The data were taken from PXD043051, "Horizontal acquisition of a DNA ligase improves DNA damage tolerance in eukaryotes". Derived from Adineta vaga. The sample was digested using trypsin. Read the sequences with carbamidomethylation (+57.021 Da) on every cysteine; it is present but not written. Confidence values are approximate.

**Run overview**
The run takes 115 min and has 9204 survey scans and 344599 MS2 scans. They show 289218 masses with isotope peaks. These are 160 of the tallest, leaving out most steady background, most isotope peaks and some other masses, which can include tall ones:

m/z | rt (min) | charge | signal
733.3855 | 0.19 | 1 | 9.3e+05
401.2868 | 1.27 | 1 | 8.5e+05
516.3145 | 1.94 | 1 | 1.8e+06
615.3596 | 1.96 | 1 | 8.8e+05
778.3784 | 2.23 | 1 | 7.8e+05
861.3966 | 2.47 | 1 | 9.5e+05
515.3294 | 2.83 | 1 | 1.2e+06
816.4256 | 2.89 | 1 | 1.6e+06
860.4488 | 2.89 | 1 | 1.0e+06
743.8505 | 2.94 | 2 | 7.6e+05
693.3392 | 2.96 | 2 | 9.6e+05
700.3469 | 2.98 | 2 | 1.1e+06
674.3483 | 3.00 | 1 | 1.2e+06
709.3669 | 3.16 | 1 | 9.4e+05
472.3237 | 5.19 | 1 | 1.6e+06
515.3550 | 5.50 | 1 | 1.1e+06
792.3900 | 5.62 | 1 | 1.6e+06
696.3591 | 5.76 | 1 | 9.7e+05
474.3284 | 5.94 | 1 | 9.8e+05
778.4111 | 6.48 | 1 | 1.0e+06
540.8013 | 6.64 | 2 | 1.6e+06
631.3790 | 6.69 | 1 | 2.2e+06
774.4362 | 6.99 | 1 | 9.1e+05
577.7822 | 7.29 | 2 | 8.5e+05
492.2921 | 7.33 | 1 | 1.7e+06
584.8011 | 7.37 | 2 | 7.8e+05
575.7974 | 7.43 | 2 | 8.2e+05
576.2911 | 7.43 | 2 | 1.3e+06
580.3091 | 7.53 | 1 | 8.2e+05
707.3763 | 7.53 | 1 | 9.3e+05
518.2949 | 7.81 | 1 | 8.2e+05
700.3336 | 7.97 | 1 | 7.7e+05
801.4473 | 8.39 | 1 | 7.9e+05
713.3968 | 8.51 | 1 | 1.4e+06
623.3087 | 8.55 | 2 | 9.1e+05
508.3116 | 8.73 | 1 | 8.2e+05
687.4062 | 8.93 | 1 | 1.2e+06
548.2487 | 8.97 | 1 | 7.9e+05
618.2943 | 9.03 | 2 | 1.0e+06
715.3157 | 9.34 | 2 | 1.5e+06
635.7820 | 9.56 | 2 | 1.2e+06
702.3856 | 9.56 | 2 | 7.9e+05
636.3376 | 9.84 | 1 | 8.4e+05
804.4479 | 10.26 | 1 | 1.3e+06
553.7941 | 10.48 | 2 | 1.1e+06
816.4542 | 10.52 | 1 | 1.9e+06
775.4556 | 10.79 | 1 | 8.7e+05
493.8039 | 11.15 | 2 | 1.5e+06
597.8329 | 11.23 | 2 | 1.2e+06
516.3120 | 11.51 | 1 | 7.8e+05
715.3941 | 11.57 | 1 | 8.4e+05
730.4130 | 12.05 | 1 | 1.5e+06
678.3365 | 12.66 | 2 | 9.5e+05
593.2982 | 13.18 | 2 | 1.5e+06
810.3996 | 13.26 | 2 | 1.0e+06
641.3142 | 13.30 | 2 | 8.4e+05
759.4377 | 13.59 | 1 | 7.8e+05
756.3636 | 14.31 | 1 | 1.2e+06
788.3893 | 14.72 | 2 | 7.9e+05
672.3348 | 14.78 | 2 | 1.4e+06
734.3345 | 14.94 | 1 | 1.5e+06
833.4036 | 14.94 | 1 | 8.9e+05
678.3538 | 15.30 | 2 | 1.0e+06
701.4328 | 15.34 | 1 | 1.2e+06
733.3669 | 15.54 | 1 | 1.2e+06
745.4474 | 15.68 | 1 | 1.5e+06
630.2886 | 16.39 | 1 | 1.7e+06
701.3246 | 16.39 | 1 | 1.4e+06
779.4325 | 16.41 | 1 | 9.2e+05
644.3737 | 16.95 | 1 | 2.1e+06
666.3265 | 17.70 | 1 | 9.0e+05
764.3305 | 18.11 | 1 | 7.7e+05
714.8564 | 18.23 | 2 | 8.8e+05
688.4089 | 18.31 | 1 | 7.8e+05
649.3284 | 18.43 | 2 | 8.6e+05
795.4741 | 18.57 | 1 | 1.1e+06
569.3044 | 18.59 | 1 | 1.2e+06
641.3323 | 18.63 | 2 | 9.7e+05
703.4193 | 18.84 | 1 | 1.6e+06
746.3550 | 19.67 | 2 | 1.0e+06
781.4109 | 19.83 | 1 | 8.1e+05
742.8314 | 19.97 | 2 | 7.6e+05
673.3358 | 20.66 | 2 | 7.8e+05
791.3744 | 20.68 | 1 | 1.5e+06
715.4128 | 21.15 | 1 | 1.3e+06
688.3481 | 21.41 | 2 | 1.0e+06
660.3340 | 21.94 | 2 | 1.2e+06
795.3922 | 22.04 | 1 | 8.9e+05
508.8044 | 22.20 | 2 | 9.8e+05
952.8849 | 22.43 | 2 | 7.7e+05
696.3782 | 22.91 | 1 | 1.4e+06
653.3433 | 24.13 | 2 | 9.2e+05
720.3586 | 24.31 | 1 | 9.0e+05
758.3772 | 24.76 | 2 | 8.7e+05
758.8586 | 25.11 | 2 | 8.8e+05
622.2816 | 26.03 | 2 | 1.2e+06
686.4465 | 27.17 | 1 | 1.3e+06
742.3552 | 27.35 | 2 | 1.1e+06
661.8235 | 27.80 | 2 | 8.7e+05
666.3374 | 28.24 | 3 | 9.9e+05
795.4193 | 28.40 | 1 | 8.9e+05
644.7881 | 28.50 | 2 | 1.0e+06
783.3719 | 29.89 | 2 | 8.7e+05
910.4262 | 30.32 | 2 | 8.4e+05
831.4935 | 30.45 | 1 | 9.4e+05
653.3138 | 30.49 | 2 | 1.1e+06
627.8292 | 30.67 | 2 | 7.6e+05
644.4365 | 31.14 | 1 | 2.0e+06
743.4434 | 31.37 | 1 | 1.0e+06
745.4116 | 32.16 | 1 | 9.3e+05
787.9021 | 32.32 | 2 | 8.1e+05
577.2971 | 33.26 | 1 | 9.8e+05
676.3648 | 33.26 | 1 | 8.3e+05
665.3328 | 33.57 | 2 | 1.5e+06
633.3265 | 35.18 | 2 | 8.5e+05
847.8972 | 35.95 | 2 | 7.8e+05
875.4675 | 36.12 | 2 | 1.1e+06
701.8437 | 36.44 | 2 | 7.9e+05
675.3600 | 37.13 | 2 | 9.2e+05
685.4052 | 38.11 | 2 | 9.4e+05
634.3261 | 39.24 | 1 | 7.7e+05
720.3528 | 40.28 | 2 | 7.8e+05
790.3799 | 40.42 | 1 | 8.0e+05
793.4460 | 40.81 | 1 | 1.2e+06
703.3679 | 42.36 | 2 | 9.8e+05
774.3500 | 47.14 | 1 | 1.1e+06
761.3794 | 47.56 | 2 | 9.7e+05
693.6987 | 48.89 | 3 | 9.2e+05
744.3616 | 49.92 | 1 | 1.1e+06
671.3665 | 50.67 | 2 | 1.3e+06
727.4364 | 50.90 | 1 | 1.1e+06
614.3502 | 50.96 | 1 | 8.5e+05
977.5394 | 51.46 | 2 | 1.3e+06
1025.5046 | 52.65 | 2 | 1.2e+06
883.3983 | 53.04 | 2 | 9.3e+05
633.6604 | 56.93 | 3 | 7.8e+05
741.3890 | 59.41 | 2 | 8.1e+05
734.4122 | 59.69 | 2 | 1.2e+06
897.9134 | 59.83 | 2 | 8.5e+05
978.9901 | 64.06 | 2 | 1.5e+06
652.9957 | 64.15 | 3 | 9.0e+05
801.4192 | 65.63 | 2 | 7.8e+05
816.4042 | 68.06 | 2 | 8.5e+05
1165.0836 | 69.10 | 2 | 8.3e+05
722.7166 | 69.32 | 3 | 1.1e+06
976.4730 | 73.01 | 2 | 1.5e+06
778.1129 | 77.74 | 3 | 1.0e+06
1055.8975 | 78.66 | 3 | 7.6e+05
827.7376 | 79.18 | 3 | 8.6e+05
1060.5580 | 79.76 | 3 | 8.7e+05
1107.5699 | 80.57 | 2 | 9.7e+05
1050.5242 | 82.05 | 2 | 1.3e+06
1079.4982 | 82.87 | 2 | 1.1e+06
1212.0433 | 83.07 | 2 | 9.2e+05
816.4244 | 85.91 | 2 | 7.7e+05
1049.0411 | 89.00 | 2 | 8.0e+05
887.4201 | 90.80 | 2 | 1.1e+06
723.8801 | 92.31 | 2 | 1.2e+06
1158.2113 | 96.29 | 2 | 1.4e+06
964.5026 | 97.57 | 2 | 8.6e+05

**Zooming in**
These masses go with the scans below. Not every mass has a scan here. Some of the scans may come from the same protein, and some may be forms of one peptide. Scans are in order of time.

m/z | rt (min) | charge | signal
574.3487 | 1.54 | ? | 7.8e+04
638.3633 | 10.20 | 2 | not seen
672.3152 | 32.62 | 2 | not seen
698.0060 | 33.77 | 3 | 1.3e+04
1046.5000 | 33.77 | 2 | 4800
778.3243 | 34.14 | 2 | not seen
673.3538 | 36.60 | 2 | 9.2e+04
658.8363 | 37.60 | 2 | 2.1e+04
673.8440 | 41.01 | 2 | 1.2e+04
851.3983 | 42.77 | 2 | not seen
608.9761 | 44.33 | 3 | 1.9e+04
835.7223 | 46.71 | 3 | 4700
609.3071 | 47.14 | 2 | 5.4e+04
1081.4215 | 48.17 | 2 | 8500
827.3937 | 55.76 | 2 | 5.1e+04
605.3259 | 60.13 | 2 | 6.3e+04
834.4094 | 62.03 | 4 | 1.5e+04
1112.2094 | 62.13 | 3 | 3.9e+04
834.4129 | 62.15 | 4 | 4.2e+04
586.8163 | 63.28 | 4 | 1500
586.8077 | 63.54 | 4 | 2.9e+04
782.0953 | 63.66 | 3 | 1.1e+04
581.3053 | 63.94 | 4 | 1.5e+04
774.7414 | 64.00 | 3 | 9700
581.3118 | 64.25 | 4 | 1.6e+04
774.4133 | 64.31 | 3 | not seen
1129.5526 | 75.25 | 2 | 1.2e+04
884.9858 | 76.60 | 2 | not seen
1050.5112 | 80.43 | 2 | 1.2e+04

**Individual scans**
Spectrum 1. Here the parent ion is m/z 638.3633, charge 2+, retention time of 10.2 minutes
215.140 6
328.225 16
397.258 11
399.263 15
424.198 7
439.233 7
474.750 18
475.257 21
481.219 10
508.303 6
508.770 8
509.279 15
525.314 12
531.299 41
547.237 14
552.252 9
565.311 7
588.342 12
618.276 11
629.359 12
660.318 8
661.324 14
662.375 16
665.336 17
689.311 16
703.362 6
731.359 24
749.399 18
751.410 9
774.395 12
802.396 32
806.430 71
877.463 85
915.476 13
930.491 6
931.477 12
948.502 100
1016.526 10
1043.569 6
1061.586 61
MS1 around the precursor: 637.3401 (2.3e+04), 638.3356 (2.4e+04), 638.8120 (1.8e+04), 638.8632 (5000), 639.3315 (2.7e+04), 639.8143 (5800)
Candidates:
#1 TLLAAGSHQHIK - 0.99
From: Target of rapamycin complex subunit lst8 (EDS130_LOCUS316, A0A813MHX0, Adineta ricciae)
Fragment matches: b2 215.140; b3 328.225; y3 397.258; b4 399.263; y8²⁺ 439.233; y9²⁺ 474.750; b10²⁺ 508.770; y4 525.314; y10²⁺ 531.299; b11²⁺ 565.311; parent-H2O²⁺ 629.359; y5 662.375; y6 749.399; b8 751.410; y7 806.430; y8 877.463; y9-H2O 930.491; y9-NH3 931.477; y9 948.502; b10 1016.526; y10-H2O 1043.569; y10 1061.586

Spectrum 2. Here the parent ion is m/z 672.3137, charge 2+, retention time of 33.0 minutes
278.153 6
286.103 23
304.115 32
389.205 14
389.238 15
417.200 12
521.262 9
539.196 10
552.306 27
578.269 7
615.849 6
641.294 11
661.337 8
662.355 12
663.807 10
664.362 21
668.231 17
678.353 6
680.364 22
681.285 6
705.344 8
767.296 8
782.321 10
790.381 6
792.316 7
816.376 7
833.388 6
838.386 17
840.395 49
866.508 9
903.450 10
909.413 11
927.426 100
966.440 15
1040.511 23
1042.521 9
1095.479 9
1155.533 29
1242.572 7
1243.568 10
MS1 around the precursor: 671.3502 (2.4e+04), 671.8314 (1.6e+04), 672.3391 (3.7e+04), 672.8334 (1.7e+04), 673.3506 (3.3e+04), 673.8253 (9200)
Candidates:
#1 TSDLSCQYELK - 0.99
From: a variant or close relative of Target of rapamycin complex subunit lst8 (EDS130_LOCUS316, A0A813MHX0, Adineta ricciae)
Fragment matches: b3-H2O 286.103; b3 304.115; a4 389.205; y3 389.238; b4 417.200; internal SCQY 539.196; y4 552.306; y9²⁺ 578.269; y5-H2O 662.355; parent-NH3²⁺ 663.807; y5 680.364; b7 792.316; y6 840.395; y7-H2O 909.413; y7 927.426; y8 1040.511; y9 1155.533; y10 1242.572; y10 isotope 1243.568

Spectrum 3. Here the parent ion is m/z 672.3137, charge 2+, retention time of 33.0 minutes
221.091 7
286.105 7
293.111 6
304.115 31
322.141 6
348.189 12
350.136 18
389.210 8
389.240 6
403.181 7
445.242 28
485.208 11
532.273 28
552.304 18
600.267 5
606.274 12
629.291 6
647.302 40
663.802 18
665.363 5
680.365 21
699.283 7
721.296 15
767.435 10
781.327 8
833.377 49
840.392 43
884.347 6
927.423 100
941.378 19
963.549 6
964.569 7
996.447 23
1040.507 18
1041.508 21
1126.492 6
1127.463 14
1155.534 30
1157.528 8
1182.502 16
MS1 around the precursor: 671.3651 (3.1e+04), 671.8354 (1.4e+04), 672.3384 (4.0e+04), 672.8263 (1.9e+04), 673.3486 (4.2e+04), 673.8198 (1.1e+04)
The same precursor as scan 2 and at about the same time. Shared peaks include scan 2's b3, y3, y4, y5, y6, y7, y8 and y9.
Candidates:
#1 TSDLSCQYELK - 0.99
From: a variant or close relative of Target of rapamycin complex subunit lst8 (EDS130_LOCUS316, A0A813MHX0, Adineta ricciae)
Fragment matches: b3-H2O 286.105; internal YE 293.111; b3 304.115; y3 389.240; internal SDLS 403.181; y4 552.304; parent-NH3²⁺ 663.802; y5 680.365; y6 840.392; y7 927.423; y8 1040.507; y8 isotope 1041.508; y9 1155.534
Looks chimeric with: YGEYWDSPSNK, 2+, precursor 673.29. Ions: b2 221.091; y3 348.189; b3 350.136; y4 445.242; y5 532.273; y6 647.302; y7 833.377; y8 996.447; y10 1182.502

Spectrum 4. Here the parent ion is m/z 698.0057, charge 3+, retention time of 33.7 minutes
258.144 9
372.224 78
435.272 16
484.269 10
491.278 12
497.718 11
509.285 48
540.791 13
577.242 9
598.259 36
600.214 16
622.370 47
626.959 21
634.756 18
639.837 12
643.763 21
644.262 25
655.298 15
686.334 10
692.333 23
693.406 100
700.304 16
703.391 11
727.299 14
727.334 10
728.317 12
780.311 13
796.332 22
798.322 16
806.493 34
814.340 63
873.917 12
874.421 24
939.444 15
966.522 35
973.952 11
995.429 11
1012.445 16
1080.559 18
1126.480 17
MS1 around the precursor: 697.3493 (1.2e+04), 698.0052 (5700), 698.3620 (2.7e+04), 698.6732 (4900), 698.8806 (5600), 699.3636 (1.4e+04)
Candidates:
#1 TIMHEDSPTNCLAIHPQK - 0.99
From: Target of rapamycin complex subunit lst8 (EDS130_LOCUS316, A0A813MHX0, Adineta ricciae)
Fragment matches: y2-NH3 258.144; y3 372.224; internal LAIH 435.272; b9-H2O²⁺ 497.718; y4 509.285; y9²⁺ 540.791; y5 622.370; b11-H2O²⁺ 634.756; y11²⁺ 639.837; b11²⁺ 643.763; b11²⁺ isotope 644.262; parent-NH3³⁺ 692.333; y6 693.406; b12²⁺ 700.304; b7-H2O 796.332; y7 806.493; b7 814.340; y15²⁺ 873.917; y15²⁺ isotope 874.421; y16²⁺ 939.444; y8 966.522; b9 1012.445; y9 1080.559; b10 1126.480

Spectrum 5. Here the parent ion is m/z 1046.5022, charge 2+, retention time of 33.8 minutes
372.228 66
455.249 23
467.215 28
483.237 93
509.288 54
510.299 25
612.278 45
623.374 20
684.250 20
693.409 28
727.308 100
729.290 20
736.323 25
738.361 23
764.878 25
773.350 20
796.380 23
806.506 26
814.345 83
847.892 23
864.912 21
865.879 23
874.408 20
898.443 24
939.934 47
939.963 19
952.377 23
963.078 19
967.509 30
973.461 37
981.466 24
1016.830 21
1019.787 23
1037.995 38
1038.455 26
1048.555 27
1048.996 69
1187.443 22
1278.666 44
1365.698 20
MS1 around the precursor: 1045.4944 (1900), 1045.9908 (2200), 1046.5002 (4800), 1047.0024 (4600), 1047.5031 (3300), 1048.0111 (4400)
Same neutral mass as scan 4, in a different charge state and at about the same time. Recurring here: scan 4's b7, y3, y4 and y6.
Candidates:
#1 TIMHEDSPTNCLAIHPQK - 0.90
From: Target of rapamycin complex subunit lst8 (EDS130_LOCUS316, A0A813MHX0, Adineta ricciae)
Fragment matches: y3 372.228; a4 455.249; b4 483.237; y4 509.288; b5 612.278; y6 693.409; b6 727.308; y14-H2O²⁺ 796.380; b7 814.345; y15-H2O²⁺ 864.912; b17²⁺ 973.461; parent-NH3²⁺ 1037.995; y11 1278.666; y12 1365.698

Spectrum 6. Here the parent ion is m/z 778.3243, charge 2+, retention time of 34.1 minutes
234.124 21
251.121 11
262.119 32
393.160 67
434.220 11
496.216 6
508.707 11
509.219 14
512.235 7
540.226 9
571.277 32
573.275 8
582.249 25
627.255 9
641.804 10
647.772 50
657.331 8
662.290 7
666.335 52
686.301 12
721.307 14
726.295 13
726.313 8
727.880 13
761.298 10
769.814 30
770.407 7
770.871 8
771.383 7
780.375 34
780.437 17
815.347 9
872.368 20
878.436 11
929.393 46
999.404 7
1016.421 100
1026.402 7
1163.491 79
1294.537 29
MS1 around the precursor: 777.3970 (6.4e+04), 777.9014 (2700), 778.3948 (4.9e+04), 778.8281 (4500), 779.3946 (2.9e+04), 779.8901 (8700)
Candidates:
#1 NFMFSGGEDHCVR - 0.99
From: Target of rapamycin complex subunit lst8 (EDS130_LOCUS316, A0A813MHX0, Adineta ricciae)
Fragment matches: a2 234.124; b2 262.119; b3 393.160; y3 434.220; y9²⁺ 508.707; a4 512.235; b4 540.226; y4 571.277; y10²⁺ 582.249; b5 627.255; y11²⁺ 647.772; y5 686.301; y12²⁺ 721.307; parent-NH3²⁺ 769.814; y6 815.347; y7 872.368; y8 929.393; y9-NH3 999.404; y9 1016.421; y10 1163.491; y11 1294.537

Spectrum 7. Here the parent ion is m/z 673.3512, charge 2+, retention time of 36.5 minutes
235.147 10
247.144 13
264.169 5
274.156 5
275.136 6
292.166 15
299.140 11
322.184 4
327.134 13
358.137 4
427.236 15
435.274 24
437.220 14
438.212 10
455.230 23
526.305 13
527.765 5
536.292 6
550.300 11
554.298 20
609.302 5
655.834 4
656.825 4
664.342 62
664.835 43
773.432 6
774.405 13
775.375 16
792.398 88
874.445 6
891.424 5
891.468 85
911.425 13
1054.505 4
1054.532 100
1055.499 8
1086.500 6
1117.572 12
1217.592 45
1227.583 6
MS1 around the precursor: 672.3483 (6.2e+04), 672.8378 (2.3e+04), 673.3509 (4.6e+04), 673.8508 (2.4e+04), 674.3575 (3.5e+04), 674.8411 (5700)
Candidates:
#1 KYYVQNDIFR - 0.99
From: Target of rapamycin complex subunit lst8 (EDS130_LOCUS316, A0A813MHX0, Adineta ricciae)
Fragment matches: a2 264.169; b2-H2O 274.156; b2-NH3 275.136; b2 292.166; internal YY-CO 299.140; y2 322.184; internal YY 327.134; internal QND 358.137; a3 427.236; y3 435.274; b3-H2O 437.220; b3 455.230; a4 526.305; y8²⁺ 527.765; b4-H2O 536.292; y4 550.300; b4 554.298; y9²⁺ 609.302; y5 664.342; parent-NH3²⁺ 664.835; y6-NH3 775.375; y6 792.398; y7-NH3 874.445; y7 891.468; b7 911.425; y8 1054.532; y9 1217.592

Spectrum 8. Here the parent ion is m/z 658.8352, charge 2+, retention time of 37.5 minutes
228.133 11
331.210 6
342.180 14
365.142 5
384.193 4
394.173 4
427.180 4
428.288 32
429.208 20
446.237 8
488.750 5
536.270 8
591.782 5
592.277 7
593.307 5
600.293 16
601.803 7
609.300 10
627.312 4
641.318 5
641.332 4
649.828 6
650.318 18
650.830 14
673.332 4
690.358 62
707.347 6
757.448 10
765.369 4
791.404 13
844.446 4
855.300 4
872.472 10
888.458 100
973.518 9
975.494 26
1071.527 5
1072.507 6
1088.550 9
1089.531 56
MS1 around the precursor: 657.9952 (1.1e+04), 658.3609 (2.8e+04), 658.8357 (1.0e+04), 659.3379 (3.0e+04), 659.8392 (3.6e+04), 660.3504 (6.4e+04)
Candidates:
#1 VQNSPTPFDVGR - 0.99
From: a variant or close relative of Target of rapamycin complex subunit lst8 (EDS130_LOCUS316, A0A813MHX0, Adineta ricciae)
Fragment matches: b2 228.133; y3 331.210; b3 342.180; b4 429.208; y4 446.237; y10-H2O²⁺ 536.270; y5 593.307; y11-H2O²⁺ 600.293; y11²⁺ 609.300; b6 627.312; parent-H2O²⁺ 649.828; parent-NH3²⁺ 650.318; y6-NH3 673.332; y6 690.358; b7-NH3 707.347; y7 791.404; y8 888.458; y9 975.494; y10-H2O 1071.527; y10-NH3 1072.507; y10 1089.531
Looks chimeric with: NDDTDDTIPLAK, 2+, precursor 659.31. Ions: y4 428.288; y7 757.448; y8 872.472; y9 973.518; y10 1088.550

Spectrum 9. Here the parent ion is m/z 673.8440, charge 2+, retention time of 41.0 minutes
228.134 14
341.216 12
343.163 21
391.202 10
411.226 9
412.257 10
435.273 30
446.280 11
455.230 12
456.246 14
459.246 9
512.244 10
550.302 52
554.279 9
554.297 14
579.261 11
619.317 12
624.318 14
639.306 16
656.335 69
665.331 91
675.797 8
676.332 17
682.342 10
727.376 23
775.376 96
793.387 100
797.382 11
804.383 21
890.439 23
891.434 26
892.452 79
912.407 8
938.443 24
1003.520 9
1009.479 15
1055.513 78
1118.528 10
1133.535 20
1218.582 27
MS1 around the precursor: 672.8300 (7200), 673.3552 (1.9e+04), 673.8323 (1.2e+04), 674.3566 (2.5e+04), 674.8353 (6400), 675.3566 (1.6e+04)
Against scan 7, the neutral mass is about 0.99 Da heavier. Shared peaks include scan 7's b3, b4, y3 and y4. Shifted by that mass: that scan's b7 to 912.407, y5 to 665.331, y6 to 793.387, y7 to 892.452, y8 to 1055.513.
Candidates:
#1 KYYVQN(+0.98)DIFR - 0.99
From: Target of rapamycin complex subunit lst8 (EDS130_LOCUS316, A0A813MHX0, Adineta ricciae)
Fragment matches: internal VQ 228.134; internal VQN(+0.98) 343.163; y3 435.273; b3 455.230; y4 550.302; b4 554.297; y5 665.331; y6-H2O 775.376; y6 793.387; b6 797.382; y7 892.452; b7 912.407; y8 1055.513; y9 1218.582

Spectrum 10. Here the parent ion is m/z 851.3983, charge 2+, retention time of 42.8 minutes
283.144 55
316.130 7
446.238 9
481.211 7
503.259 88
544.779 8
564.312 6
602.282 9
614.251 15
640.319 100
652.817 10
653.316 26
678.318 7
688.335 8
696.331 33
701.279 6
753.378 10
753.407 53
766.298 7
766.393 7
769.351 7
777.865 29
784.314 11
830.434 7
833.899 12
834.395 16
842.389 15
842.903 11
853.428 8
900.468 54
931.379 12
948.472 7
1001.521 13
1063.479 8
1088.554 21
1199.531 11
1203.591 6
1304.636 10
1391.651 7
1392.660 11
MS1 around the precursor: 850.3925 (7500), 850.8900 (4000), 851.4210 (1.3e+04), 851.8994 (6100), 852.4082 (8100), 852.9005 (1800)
Candidates:
#1 FYSTDSTFIHGGVDR - 0.99
From: Target of rapamycin complex subunit lst8 (EDS130_LOCUS316, A0A813MHX0, Adineta ricciae)
Fragment matches: a2 283.144; y4 446.238; b4-H2O 481.211; y5 503.259; y10²⁺ 544.779; b5 614.251; y6 640.319; y12²⁺ 652.817; y13²⁺ 696.331; b6 701.279; y7 753.407; y14-NH3²⁺ 769.351; y14²⁺ 777.865; b7-H2O 784.314; parent-H2O²⁺ 842.389; y8 900.468; b8-H2O 931.379; y9 1001.521; y10 1088.554; b10 1199.531; y11 1203.591; y12 1304.636; y13 1391.651

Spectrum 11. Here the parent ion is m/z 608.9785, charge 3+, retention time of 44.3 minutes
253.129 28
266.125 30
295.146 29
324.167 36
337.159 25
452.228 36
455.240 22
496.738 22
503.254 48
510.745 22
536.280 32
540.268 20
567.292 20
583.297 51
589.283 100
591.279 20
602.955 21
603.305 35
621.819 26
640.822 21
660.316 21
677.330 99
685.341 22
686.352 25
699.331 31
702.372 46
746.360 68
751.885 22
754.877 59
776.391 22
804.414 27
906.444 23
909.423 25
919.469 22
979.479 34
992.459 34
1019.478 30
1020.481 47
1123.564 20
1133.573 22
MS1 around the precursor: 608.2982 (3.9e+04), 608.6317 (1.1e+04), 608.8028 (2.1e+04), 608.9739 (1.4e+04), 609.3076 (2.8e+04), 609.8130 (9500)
Candidates:
#1 AFVHQYYTLLHQAPH - 0.99
From: Target of rapamycin complex subunit lst8 (EDS130_LOCUS316, A0A813MHX0, Adineta ricciae)
Fragment matches: y2 253.129; internal HQ 266.125; y5²⁺ 295.146; y3 324.167; internal HQA 337.159; y4 452.228; b4 455.240; b8-H2O²⁺ 496.738; y12³⁺ 503.254; b5 583.297; y5 589.283; parent-NH3³⁺ 603.305; y10²⁺ 621.819; y11-NH3²⁺ 677.330; y6-NH3 685.341; y6 702.372; b6 746.360; b7 909.423; b8-H2O 992.459; b9 1123.564

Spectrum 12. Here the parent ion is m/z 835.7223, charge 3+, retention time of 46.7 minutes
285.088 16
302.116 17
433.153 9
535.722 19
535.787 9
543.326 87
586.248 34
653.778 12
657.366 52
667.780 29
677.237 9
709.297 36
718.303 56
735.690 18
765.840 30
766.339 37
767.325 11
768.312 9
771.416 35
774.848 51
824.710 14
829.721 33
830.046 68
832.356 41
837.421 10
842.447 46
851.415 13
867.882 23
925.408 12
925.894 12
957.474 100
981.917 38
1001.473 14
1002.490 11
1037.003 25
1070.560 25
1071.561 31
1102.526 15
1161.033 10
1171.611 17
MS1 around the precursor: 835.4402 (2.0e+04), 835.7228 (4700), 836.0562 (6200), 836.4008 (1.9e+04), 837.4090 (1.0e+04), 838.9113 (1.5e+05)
Candidates:
#1 WDMAGDKNEKHTIDANNPSAIR + a sodium ion in place of a proton (+21.982 Da) (site open) - 0.90
From: a variant or close relative of Target of rapamycin complex subunit lst8 (EDS130_LOCUS316, A0A813MHX0, Adineta ricciae)
Fragment matches: b2 302.116; b3 433.153; y10²⁺ 535.787; y5 543.326; y6 657.366; b11²⁺ 667.780; b12-H2O²⁺ 709.297; b12²⁺ 718.303; b13-H2O²⁺ 765.840; b13-NH3²⁺ 766.339; y7 771.416; b13²⁺ 774.848; parent-H2O³⁺ 829.721; parent-NH3³⁺ 830.046; b14²⁺ 832.356; y8 842.447; y15²⁺ 851.415; b15²⁺ 867.882; y9 957.474; b17²⁺ 981.917; y18²⁺ 1001.473; y19²⁺ 1037.003; y10 1070.560; y10 isotope 1071.561; y20²⁺ 1102.526; y11 1171.611

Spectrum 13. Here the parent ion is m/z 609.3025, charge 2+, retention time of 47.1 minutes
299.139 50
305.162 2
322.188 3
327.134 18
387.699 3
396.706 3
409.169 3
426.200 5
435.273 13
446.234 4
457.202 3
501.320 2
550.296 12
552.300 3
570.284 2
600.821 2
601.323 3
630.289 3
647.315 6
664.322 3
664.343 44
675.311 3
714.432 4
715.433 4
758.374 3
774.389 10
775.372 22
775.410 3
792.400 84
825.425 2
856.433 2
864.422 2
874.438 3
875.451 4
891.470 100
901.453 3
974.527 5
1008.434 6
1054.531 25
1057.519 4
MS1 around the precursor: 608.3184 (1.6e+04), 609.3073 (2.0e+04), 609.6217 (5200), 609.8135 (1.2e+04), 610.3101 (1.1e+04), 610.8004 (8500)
Compared with scan 7, this peptide measures about 128.10 Da lighter. Shared peaks include scan 7's y2, y3, y4, y5, y6, y7 and y8. Moved by the same mass: scan 7's b3 to 327.134 (b2 here), b4 to 426.200 (b3 here).
Candidates:
#1 YYVQNDIFR - 0.99
From: Target of rapamycin complex subunit lst8 (EDS130_LOCUS316, A0A813MHX0, Adineta ricciae)
Fragment matches: a2 299.139; y2-NH3 305.162; y2 322.188; b2 327.134; y6-H2O²⁺ 387.699; y6²⁺ 396.706; b3 426.200; y3 435.273; y7²⁺ 446.234; internal VQND 457.202; y4 550.296; y5-NH3 647.315; y5 664.343; y6-H2O 774.389; y6-NH3 775.372; y6 792.400; y7-NH3 874.438; y7 891.470; y8 1054.531

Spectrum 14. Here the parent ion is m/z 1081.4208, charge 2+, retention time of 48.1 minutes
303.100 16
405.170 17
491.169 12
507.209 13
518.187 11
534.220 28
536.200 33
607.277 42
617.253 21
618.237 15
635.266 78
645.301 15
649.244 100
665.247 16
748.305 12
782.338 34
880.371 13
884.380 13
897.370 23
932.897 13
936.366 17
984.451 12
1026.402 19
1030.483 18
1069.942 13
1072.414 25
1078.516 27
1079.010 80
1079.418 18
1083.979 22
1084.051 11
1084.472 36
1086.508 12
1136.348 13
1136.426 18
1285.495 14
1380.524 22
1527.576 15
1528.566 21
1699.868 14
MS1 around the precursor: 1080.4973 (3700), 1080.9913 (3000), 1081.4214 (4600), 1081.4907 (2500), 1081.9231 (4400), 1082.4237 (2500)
Candidates:
#1 YQDEVFDEGSDEVDEDDR - 0.99
From: a variant or close relative of Target of rapamycin complex subunit lst8 (EDS130_LOCUS316, A0A813MHX0, Adineta ricciae)
Fragment matches: y3 405.170; b4-H2O 518.187; y4 534.220; b4 536.200; a5 607.277; b5-H2O 617.253; b5-NH3 618.237; b5 635.266; y5 649.244; y6 748.305; b6 782.338; b7 897.370; b8 1026.402; parent-H2O²⁺ 1072.414; y9 1079.418; y10 1136.426; b11 1285.495; y12 1380.524; y13 1527.576

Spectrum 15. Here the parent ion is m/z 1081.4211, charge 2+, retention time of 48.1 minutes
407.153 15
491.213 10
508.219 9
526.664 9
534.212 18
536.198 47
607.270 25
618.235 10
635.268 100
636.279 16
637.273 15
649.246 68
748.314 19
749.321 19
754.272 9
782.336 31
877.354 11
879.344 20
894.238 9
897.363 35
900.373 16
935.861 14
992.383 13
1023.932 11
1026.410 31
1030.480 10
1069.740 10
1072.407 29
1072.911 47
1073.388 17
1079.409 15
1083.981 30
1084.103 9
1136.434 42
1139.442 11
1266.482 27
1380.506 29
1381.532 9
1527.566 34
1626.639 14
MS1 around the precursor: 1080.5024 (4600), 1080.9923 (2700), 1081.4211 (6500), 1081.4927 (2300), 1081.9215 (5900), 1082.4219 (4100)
Same precursor as scan 14 and at about the same time. Shared peaks include scan 14's b8, y4, y5, y6, y9, y10, y12 and y13.
Candidates:
#1 YQDEVFDEGSDEVDEDDR - 0.99
From: a variant or close relative of Target of rapamycin complex subunit lst8 (EDS130_LOCUS316, A0A813MHX0, Adineta ricciae)
Fragment matches: b3 407.153; internal DEVF 491.213; y4 534.212; b4 536.198; a5 607.270; b5-NH3 618.235; b5 635.268; y5 649.246; y6 748.314; b6 782.336; y7 877.354; b7-H2O 879.344; b7 897.363; y16²⁺ 935.861; y8 992.383; b8 1026.410; parent-H2O²⁺ 1072.407; parent-NH3²⁺ 1072.911; y9 1079.409; y10 1136.434; y12 1380.506; y13 1527.566; y14 1626.639

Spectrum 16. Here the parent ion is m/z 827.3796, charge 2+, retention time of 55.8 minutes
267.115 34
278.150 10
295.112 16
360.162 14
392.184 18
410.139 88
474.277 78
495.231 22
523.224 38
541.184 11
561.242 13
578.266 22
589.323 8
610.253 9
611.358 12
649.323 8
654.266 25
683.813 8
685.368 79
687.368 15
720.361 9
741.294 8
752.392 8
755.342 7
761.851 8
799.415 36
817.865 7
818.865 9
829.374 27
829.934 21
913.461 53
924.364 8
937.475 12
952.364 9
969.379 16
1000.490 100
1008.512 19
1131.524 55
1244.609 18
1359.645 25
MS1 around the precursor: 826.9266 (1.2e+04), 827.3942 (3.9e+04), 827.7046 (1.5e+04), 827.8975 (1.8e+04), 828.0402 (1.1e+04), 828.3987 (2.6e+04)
Candidates:
#1 MYDLMSNNPNPVMK - 0.99
From: Target of rapamycin complex subunit lst8 (EDS130_LOCUS316, A0A813MHX0, Adineta ricciae)
Fragment matches: a2 267.115; y2 278.150; b2 295.112; internal DLM 360.162; internal YDL 392.184; b3 410.139; y4 474.277; a4 495.231; b4 523.224; b5 654.266; y6 685.368; b6 741.294; y13²⁺ 761.851; y7 799.415; parent-NH3²⁺ 818.865; y8 913.461; b8-NH3 952.364; b8 969.379; y9 1000.490; y10 1131.524; y11 1244.609; y12 1359.645

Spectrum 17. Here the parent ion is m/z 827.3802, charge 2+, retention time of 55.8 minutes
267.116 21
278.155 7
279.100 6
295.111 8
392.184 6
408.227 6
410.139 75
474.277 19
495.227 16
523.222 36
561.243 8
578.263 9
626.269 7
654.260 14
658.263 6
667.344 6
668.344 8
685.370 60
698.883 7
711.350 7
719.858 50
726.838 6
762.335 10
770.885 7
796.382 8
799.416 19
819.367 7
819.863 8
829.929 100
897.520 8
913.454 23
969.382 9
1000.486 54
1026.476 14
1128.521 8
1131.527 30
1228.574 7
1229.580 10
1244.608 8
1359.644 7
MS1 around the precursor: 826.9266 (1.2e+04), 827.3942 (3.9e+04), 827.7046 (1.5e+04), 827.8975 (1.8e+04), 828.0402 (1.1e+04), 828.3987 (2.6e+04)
Same precursor as scan 16 and at about the same time. Shared peaks include scan 16's y4, y6, y7, y8, y9, y10, y11 and y12.
Candidates:
#1 MYDLMSNNPNPVMK - 0.99
From: Target of rapamycin complex subunit lst8 (EDS130_LOCUS316, A0A813MHX0, Adineta ricciae)
Fragment matches: a2 267.116; y2 278.155; internal YD 279.100; b2 295.111; internal YDL 392.184; internal PNPV 408.227; b3 410.139; y4 474.277; a4 495.227; b4 523.222; a5 626.269; b5 654.260; y6-NH3 668.344; y6 685.370; y7 799.416; y8 913.454; b8 969.382; y9 1000.486; y10 1131.527; y11 1244.608; y12 1359.644

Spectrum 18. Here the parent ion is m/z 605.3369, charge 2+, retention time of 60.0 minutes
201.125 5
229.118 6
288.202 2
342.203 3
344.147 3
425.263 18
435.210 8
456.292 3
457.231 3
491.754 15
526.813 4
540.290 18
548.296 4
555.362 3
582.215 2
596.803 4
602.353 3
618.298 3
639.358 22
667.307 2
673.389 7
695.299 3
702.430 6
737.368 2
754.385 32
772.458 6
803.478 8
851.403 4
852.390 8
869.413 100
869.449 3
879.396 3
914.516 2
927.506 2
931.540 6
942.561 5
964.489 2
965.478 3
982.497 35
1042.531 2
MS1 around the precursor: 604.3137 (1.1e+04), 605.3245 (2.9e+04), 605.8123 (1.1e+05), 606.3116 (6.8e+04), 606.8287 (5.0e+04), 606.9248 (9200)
Candidates:
#1 FMQTFVLAPR - 0.90
From: Target of rapamycin complex subunit lst8 (EDS130_LOCUS316, A0A813MHX0, Adineta ricciae)
Fragment matches: y4 456.292; y5 555.362; y6 702.430; y7 803.478; y8-NH3 914.516; y8 931.540
Looks chimeric with: DLIDDVDHLR, 2+, precursor 605.81. Ions: b2 229.118; y2 288.202; b3 342.203; y3 425.263; b4 457.231; y4 540.290; y5 639.358; y6 754.385; y7 869.413; y8 982.497

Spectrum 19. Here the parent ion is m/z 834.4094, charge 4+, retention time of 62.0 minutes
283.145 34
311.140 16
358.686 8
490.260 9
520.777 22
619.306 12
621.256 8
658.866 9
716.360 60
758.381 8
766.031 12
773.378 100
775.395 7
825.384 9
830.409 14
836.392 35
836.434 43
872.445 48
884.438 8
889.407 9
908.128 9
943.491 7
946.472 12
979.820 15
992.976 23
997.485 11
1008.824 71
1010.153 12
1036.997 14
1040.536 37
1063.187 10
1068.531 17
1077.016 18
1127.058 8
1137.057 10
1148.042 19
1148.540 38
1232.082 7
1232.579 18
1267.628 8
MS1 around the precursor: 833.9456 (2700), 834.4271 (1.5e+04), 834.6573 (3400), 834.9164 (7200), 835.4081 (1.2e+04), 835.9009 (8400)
Candidates: unidentified

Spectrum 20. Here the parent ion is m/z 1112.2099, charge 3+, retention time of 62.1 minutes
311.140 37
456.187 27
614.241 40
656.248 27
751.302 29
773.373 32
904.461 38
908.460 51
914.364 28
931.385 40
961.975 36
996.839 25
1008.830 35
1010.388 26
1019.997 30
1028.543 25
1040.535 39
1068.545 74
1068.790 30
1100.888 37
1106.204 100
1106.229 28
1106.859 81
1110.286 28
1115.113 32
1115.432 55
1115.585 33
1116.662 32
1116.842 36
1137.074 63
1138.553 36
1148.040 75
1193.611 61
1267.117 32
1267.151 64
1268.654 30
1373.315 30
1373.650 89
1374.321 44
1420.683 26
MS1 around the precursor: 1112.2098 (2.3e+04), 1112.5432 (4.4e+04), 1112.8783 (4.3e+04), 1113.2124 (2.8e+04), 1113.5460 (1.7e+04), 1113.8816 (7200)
Candidates:
#1 FYSTDSTFIHGGVDRPGSIEQPAVGP(+15.99)EDIAR - 0.35
From: Target of rapamycin complex subunit lst8 (EDS130_LOCUS316, A0A813MHX0, Adineta ricciae), if the peptide is right
Fragment matches: b2 311.140; b5 614.241; y7 773.373; y17²⁺ 904.461; b8-H2O 931.385; y18²⁺ 961.975; y29³⁺ 1008.830; y10 1040.535; y21²⁺ 1068.545; parent-H2O³⁺ 1106.204; y22²⁺ 1137.074; b21²⁺ 1148.040; y23²⁺ 1193.611; y24²⁺ 1267.151

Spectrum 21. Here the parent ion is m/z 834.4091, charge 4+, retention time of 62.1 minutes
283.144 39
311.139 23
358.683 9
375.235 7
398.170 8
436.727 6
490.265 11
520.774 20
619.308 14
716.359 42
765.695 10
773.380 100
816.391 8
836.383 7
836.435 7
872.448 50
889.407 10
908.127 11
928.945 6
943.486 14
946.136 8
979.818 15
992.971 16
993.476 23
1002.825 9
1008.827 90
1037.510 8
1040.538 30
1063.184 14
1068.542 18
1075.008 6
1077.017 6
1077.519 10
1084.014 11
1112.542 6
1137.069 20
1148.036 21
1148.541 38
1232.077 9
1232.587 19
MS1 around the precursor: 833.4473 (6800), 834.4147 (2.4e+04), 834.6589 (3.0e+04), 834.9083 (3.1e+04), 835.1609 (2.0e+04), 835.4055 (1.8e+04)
Candidates: unassigned

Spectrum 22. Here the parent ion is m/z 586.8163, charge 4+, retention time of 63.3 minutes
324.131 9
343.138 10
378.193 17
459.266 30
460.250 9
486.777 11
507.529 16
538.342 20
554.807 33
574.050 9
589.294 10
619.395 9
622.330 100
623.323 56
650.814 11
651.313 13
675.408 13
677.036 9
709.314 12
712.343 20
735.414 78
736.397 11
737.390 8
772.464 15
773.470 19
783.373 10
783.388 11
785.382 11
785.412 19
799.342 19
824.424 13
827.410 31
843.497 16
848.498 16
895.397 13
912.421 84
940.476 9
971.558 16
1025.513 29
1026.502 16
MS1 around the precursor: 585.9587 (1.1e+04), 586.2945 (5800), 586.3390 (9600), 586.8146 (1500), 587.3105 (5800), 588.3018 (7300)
Relative to scan 11, the neutral mass is about 519.32 Da heavier. Moved by the same mass, divided by the ion's charge: that scan's y2 to 772.464 (y6 here), y3 to 843.497 (y7 here), y4 to 971.558 (y8 here), y5²⁺ to 554.807 (y9²⁺ here).
Candidates:
#1 AFVHQYYTLLHQAPHLLHR - 0.90
From: Target of rapamycin complex subunit lst8 (EDS130_LOCUS316, A0A813MHX0, Adineta ricciae)
Fragment matches: y16⁴⁺ 507.529; y4 538.342; y9²⁺ 554.807; y5 675.408; y6 772.464; y7 843.497; y8 971.558
Looks chimeric with: LAEHFQADLIYNGLR, 3+, precursor 587.31. Ions: y4 459.266; y5 622.330; y6 735.414; y7 848.498; b8 912.421; b9 1025.513

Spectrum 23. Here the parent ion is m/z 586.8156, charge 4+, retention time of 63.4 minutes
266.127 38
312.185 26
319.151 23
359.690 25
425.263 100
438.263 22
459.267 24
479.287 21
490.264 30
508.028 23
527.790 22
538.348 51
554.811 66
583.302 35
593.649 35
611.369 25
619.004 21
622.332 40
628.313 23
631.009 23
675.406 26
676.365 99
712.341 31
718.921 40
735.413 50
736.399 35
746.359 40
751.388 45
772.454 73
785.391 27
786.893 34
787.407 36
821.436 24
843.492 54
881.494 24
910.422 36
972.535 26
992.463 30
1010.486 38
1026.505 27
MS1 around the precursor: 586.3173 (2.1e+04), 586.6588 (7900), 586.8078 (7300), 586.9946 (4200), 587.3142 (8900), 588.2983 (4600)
The same precursor as scan 22 and at about the same time. Recurring here: scan 22's y4, y5, y6, y7 and y9²⁺.
Candidates:
#1 AFVHQYYTLLHQAPHLLHR - 0.99
From: Target of rapamycin complex subunit lst8 (EDS130_LOCUS316, A0A813MHX0, Adineta ricciae)
Fragment matches: internal HQ 266.127; y3 425.263; y12³⁺ 479.287; y4 538.348; y9²⁺ 554.811; b5 583.302; y5 675.406; y16³⁺ 676.365; b6 746.359; b12²⁺ 751.388; y6 772.454; b13²⁺ 786.893; y7 843.492; y14²⁺ 881.494; b8-H2O 992.463; b8 1010.486

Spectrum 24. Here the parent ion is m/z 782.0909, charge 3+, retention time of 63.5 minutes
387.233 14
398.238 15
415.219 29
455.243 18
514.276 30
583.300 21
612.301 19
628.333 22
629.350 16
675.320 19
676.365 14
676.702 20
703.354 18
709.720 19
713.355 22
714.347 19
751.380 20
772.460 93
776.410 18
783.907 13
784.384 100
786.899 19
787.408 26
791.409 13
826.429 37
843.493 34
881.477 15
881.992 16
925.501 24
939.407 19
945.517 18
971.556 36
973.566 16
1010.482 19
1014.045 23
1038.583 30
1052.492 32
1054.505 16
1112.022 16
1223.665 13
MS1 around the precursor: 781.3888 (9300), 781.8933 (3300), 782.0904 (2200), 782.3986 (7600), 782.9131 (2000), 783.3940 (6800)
The same neutral mass as scan 22, at another charge and at about the same time. Shared peaks include that scan's y6, y7 and y8.
Candidates:
#1 AFVHQYYTLLHQAPHLLHR - 0.90
From: Target of rapamycin complex subunit lst8 (EDS130_LOCUS316, A0A813MHX0, Adineta ricciae)
Fragment matches: b4 455.243; b5 583.300; y16³⁺ 676.365; y16³⁺ isotope 676.702; b12²⁺ 751.380; y6 772.460; parent-NH3³⁺ 776.410; b13²⁺ 786.899; b13²⁺ isotope 787.408; b14-H2O²⁺ 826.429; y7 843.493; y14²⁺ 881.477; y15²⁺ 945.517; y8 971.556; b8 1010.482; y16²⁺ 1014.045

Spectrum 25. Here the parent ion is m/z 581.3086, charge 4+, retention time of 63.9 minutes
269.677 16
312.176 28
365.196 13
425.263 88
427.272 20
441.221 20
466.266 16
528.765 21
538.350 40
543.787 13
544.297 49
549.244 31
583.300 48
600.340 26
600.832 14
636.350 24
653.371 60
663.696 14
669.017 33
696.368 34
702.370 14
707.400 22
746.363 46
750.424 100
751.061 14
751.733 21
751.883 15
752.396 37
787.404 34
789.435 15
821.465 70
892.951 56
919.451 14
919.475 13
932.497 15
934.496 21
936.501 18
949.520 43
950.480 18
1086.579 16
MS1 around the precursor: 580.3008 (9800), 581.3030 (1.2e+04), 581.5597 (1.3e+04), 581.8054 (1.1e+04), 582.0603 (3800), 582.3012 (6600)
Candidates:
#1 AFVHQYYTLLHQAPN(+0.98)LLHR - 0.99
From: a variant or close relative of Target of rapamycin complex subunit lst8 (EDS130_LOCUS316, A0A813MHX0, Adineta ricciae)
Fragment matches: y4²⁺ 269.677; y2 312.176; internal VHQ 365.196; y3 425.263; y4 538.350; y9²⁺ 543.787; b5 583.300; y10²⁺ 600.340; y5-NH3 636.350; y5 653.371; y16³⁺ 669.017; y12²⁺ 707.400; b6 746.363; y6 750.424; y18³⁺ 751.061; y7 821.465; b15²⁺ 892.951; y8-NH3 932.497; y15²⁺ 934.496; y8 949.520; y9 1086.579

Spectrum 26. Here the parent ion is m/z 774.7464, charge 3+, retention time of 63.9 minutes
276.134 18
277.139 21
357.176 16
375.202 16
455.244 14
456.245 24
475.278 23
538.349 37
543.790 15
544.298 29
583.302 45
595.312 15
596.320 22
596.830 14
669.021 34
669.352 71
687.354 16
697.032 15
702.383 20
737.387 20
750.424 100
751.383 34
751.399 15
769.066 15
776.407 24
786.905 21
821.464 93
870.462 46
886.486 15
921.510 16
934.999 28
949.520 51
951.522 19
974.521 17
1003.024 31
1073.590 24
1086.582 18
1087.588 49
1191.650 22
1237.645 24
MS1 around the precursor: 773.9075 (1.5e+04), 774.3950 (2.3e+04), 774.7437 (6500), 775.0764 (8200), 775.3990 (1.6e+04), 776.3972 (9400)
Same neutral mass as scan 25, in a different charge state and at about the same time. The peaks in common include that scan's b5, y4, y6, y7, y8, y9, y9²⁺ and y16³⁺.
Candidates:
#1 AFVHQYYTLLHQAPN(+0.98)LLHR - 0.90
From: a variant or close relative of Target of rapamycin complex subunit lst8 (EDS130_LOCUS316, A0A813MHX0, Adineta ricciae)
Fragment matches: b4 455.244; y4 538.349; y9²⁺ 543.790; b5 583.302; y16³⁺ 669.021; y16³⁺ isotope 669.352; b11²⁺ 687.354; y6 750.424; b12²⁺ 751.383; parent-NH3³⁺ 769.066; b13²⁺ 786.905; y7 821.464; y14²⁺ 870.462; y8 949.520; y16²⁺ 1003.024; y9 1086.582

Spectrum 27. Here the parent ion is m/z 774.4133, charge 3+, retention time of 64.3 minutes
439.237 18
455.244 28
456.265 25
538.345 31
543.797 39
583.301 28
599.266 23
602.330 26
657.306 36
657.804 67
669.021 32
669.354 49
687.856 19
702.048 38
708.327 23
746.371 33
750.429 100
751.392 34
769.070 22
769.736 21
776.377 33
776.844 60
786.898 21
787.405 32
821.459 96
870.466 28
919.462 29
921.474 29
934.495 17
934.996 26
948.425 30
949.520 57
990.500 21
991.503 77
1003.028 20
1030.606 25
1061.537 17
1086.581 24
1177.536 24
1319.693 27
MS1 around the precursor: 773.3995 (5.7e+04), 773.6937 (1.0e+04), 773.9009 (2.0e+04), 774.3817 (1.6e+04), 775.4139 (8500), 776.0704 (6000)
Relative to scan 25, this peptide measures about 0.99 Da lighter. Shared peaks include that scan's b5, b6 and y4.
Candidates:
#1 AFVHQYYTLLHQAPNLLHR - 0.90
From: a variant or close relative of Target of rapamycin complex subunit lst8 (EDS130_LOCUS316, A0A813MHX0, Adineta ricciae)
Fragment matches: b4 455.244; y4 538.345; b5 583.301; b6 746.371; b12²⁺ 751.392; b13²⁺ 786.898; b13²⁺ isotope 787.405

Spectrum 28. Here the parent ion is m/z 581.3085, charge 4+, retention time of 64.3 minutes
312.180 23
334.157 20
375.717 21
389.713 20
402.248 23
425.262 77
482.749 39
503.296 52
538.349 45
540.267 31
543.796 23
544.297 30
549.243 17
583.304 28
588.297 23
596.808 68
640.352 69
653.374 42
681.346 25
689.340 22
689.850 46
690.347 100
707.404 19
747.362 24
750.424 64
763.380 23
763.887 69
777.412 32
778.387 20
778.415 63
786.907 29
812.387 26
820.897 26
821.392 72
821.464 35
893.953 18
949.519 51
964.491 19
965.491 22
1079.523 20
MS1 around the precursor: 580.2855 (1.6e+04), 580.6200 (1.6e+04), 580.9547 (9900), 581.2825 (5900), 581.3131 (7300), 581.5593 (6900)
Same precursor as scan 25 and at about the same time. Shared peaks include that scan's y3, y4, y5, y6, y7, y8, y9²⁺ and y12²⁺.
Candidates:
#1 AFVHQYYTLLHQAPN(+0.98)LLHR - 0.99
From: a variant or close relative of Target of rapamycin complex subunit lst8 (EDS130_LOCUS316, A0A813MHX0, Adineta ricciae)
Fragment matches: y2 312.180; y6²⁺ 375.717; y3 425.262; y4 538.349; y9²⁺ 543.796; y9²⁺ isotope 544.297; b5 583.304; y5 653.374; y12²⁺ 707.404; y6 750.424; b13-NH3²⁺ 778.387; b13²⁺ 786.907; y7 821.464; y8 949.519

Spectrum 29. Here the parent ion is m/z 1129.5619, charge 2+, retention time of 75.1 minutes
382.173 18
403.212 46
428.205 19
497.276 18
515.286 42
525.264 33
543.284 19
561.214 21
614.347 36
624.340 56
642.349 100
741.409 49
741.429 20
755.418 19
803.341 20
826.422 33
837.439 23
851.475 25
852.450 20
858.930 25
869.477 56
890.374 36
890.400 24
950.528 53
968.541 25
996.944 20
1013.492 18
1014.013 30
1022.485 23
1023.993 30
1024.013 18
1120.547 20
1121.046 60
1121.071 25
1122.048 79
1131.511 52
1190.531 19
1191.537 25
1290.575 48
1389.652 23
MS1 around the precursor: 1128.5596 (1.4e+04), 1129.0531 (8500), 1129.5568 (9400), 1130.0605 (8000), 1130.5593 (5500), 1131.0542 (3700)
Candidates:
#1 TIGDGVVVQVTGELSNNGDPMR - 0.90
From: Target of rapamycin complex subunit lst8 (EDS130_LOCUS316, A0A813MHX0, Adineta ricciae) (or a close relative)
Fragment matches: y3 403.212; a6 515.286; b6-H2O 525.264; b6 543.284; a7 614.347; b7-H2O 624.340; b7 642.349; b8 741.409; y7 803.341; b9-H2O 851.475; b9-NH3 852.450; b9 869.477; y8 890.374; b10-H2O 950.528; b10 968.541; y20-H2O²⁺ 1013.492; y20²⁺ 1022.485; parent-H2O²⁺ 1120.547; parent-NH3²⁺ 1121.046; y12 1290.575; y13 1389.652

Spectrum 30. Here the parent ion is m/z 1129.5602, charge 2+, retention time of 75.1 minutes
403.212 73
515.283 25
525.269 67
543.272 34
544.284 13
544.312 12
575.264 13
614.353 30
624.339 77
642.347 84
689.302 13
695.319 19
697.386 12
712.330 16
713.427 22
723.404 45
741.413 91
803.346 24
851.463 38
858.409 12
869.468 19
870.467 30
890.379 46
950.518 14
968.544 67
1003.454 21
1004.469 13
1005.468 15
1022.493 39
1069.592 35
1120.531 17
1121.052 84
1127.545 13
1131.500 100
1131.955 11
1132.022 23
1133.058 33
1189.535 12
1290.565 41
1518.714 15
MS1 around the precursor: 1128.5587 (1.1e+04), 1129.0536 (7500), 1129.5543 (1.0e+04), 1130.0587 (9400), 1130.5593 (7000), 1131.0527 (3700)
The same precursor as scan 29 and at about the same time. Shared peaks include scan 29's b8, b9, b10, y3, y7, y8, y12 and y20²⁺.
Candidates:
#1 TIGDGVVVQVTGELSNNGDPMR - 0.99
From: Target of rapamycin complex subunit lst8 (EDS130_LOCUS316, A0A813MHX0, Adineta ricciae) (or a close relative)
Fragment matches: y3 403.212; a6 515.283; b6-H2O 525.269; b6 543.272; y5 575.264; a7 614.353; b7-H2O 624.339; b7 642.347; y6 689.302; y13²⁺ 695.319; b8-H2O 723.404; b8 741.413; y7 803.346; b9-H2O 851.463; y16²⁺ 858.409; b9 869.468; y8 890.379; b10-H2O 950.518; b10 968.544; y9 1003.454; y20²⁺ 1022.493; b11 1069.592; parent-H2O²⁺ 1120.531; parent-NH3²⁺ 1121.052; y11 1189.535; y12 1290.565

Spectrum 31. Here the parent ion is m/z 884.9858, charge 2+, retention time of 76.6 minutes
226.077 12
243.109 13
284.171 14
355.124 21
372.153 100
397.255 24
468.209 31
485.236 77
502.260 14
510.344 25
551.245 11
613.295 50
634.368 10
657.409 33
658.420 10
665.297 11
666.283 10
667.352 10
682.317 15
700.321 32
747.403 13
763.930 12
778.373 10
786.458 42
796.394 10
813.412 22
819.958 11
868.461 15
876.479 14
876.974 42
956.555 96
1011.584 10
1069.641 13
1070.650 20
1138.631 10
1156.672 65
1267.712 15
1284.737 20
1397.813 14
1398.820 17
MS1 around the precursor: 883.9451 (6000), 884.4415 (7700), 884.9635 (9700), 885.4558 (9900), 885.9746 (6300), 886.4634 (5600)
Candidates: unidentified

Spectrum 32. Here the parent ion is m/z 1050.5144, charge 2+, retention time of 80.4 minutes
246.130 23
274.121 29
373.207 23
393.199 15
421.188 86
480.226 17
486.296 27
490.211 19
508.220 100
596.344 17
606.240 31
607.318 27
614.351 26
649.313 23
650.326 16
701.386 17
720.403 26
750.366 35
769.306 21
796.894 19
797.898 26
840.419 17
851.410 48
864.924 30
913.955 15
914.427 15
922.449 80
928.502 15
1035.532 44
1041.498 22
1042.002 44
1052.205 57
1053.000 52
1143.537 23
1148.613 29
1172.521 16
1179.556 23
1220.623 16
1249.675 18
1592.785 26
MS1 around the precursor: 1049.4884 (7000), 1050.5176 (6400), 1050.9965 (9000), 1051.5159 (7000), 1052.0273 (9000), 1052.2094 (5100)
Candidates:
#1 CLFSPDMTLLATTSADGTAK - 0.90
From: Target of rapamycin complex subunit lst8 (EDS130_LOCUS316, A0A813MHX0, Adineta ricciae)
Fragment matches: a2 246.130; b2 274.121; a3 393.199; b3 421.188; a4 480.226; b4-H2O 490.211; b4 508.220; y7 649.313; y8 750.366; y16²⁺ 796.894; y17²⁺ 840.419; y9 851.410; y18²⁺ 913.955; y10 922.449; y11 1035.532; parent-H2O²⁺ 1041.498; parent-NH3²⁺ 1042.002; y12 1148.613; y13 1249.675; y16 1592.785

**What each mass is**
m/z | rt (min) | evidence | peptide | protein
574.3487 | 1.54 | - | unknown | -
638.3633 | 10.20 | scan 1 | TLLAAGSHQHIK | Target of rapamycin complex subunit lst8 (A0A813MHX0)
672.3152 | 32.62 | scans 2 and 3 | TSDLSCQYELK | a variant or close relative of Target of rapamycin complex subunit lst8 (A0A813MHX0)
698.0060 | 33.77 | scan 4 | TIMHEDSPTNCLAIHPQK | Target of rapamycin complex subunit lst8 (A0A813MHX0)
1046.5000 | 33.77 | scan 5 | TIMHEDSPTNCLAIHPQK | Target of rapamycin complex subunit lst8 (A0A813MHX0)
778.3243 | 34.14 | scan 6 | NFMFSGGEDHCVR | Target of rapamycin complex subunit lst8 (A0A813MHX0)
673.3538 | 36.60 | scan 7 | KYYVQNDIFR | Target of rapamycin complex subunit lst8 (A0A813MHX0)
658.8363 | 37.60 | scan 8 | VQNSPTPFDVGR | a variant or close relative of Target of rapamycin complex subunit lst8 (A0A813MHX0)
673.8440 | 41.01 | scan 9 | KYYVQN(+0.98)DIFR | Target of rapamycin complex subunit lst8 (A0A813MHX0)
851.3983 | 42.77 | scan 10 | FYSTDSTFIHGGVDR | Target of rapamycin complex subunit lst8 (A0A813MHX0)
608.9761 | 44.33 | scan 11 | AFVHQYYTLLHQAPH | Target of rapamycin complex subunit lst8 (A0A813MHX0)
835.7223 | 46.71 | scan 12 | WDMAGDKNEKHTIDANNPSAIR, carrying a sodium ion in place of a proton (+21.982 Da) at an undetermined site | a variant or close relative of Target of rapamycin complex subunit lst8 (A0A813MHX0)
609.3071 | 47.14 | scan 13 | YYVQNDIFR | Target of rapamycin complex subunit lst8 (A0A813MHX0)
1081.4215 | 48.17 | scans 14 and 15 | YQDEVFDEGSDEVDEDDR | a variant or close relative of Target of rapamycin complex subunit lst8 (A0A813MHX0)
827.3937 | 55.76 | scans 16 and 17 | MYDLMSNNPNPVMK | Target of rapamycin complex subunit lst8 (A0A813MHX0)
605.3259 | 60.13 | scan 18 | FMQTFVLAPR | Target of rapamycin complex subunit lst8 (A0A813MHX0)
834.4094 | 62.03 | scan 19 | unknown | -
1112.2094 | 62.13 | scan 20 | FYSTDSTFIHGGVDRPGSIEQPAVGP(+15.99)EDIAR (only a guess) | Target of rapamycin complex subunit lst8 (A0A813MHX0), if the peptide is right
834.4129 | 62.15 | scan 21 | unknown | -
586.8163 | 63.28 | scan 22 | AFVHQYYTLLHQAPHLLHR | Target of rapamycin complex subunit lst8 (A0A813MHX0)
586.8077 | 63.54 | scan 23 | AFVHQYYTLLHQAPHLLHR | Target of rapamycin complex subunit lst8 (A0A813MHX0)
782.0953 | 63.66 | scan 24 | AFVHQYYTLLHQAPHLLHR | Target of rapamycin complex subunit lst8 (A0A813MHX0)
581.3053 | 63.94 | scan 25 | AFVHQYYTLLHQAPN(+0.98)LLHR | a variant or close relative of Target of rapamycin complex subunit lst8 (A0A813MHX0)
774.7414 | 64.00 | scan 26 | AFVHQYYTLLHQAPN(+0.98)LLHR | a variant or close relative of Target of rapamycin complex subunit lst8 (A0A813MHX0)
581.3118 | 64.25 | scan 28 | AFVHQYYTLLHQAPN(+0.98)LLHR | a variant or close relative of Target of rapamycin complex subunit lst8 (A0A813MHX0)
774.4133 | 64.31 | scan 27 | AFVHQYYTLLHQAPNLLHR | a variant or close relative of Target of rapamycin complex subunit lst8 (A0A813MHX0)
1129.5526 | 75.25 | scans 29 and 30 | TIGDGVVVQVTGELSNNGDPMR | Target of rapamycin complex subunit lst8 (A0A813MHX0) (or a close relative)
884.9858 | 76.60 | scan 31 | unknown | -
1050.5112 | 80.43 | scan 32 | CLFSPDMTLLATTSADGTAK | Target of rapamycin complex subunit lst8 (A0A813MHX0)

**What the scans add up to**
- Scans 1, 2, 3, 4, 5, 6, 7, 8, 9, 10, 11, 12, 13, 14, 15, 16, 17, 18, 22, 23, 24, 25, 26, 27, 28, 29, 30 and 32: 17 peptides of Target of rapamycin complex subunit lst8 (EDS130_LOCUS316, A0A813MHX0, Adineta ricciae) or of its close relatives. Scan 20 may belong here too.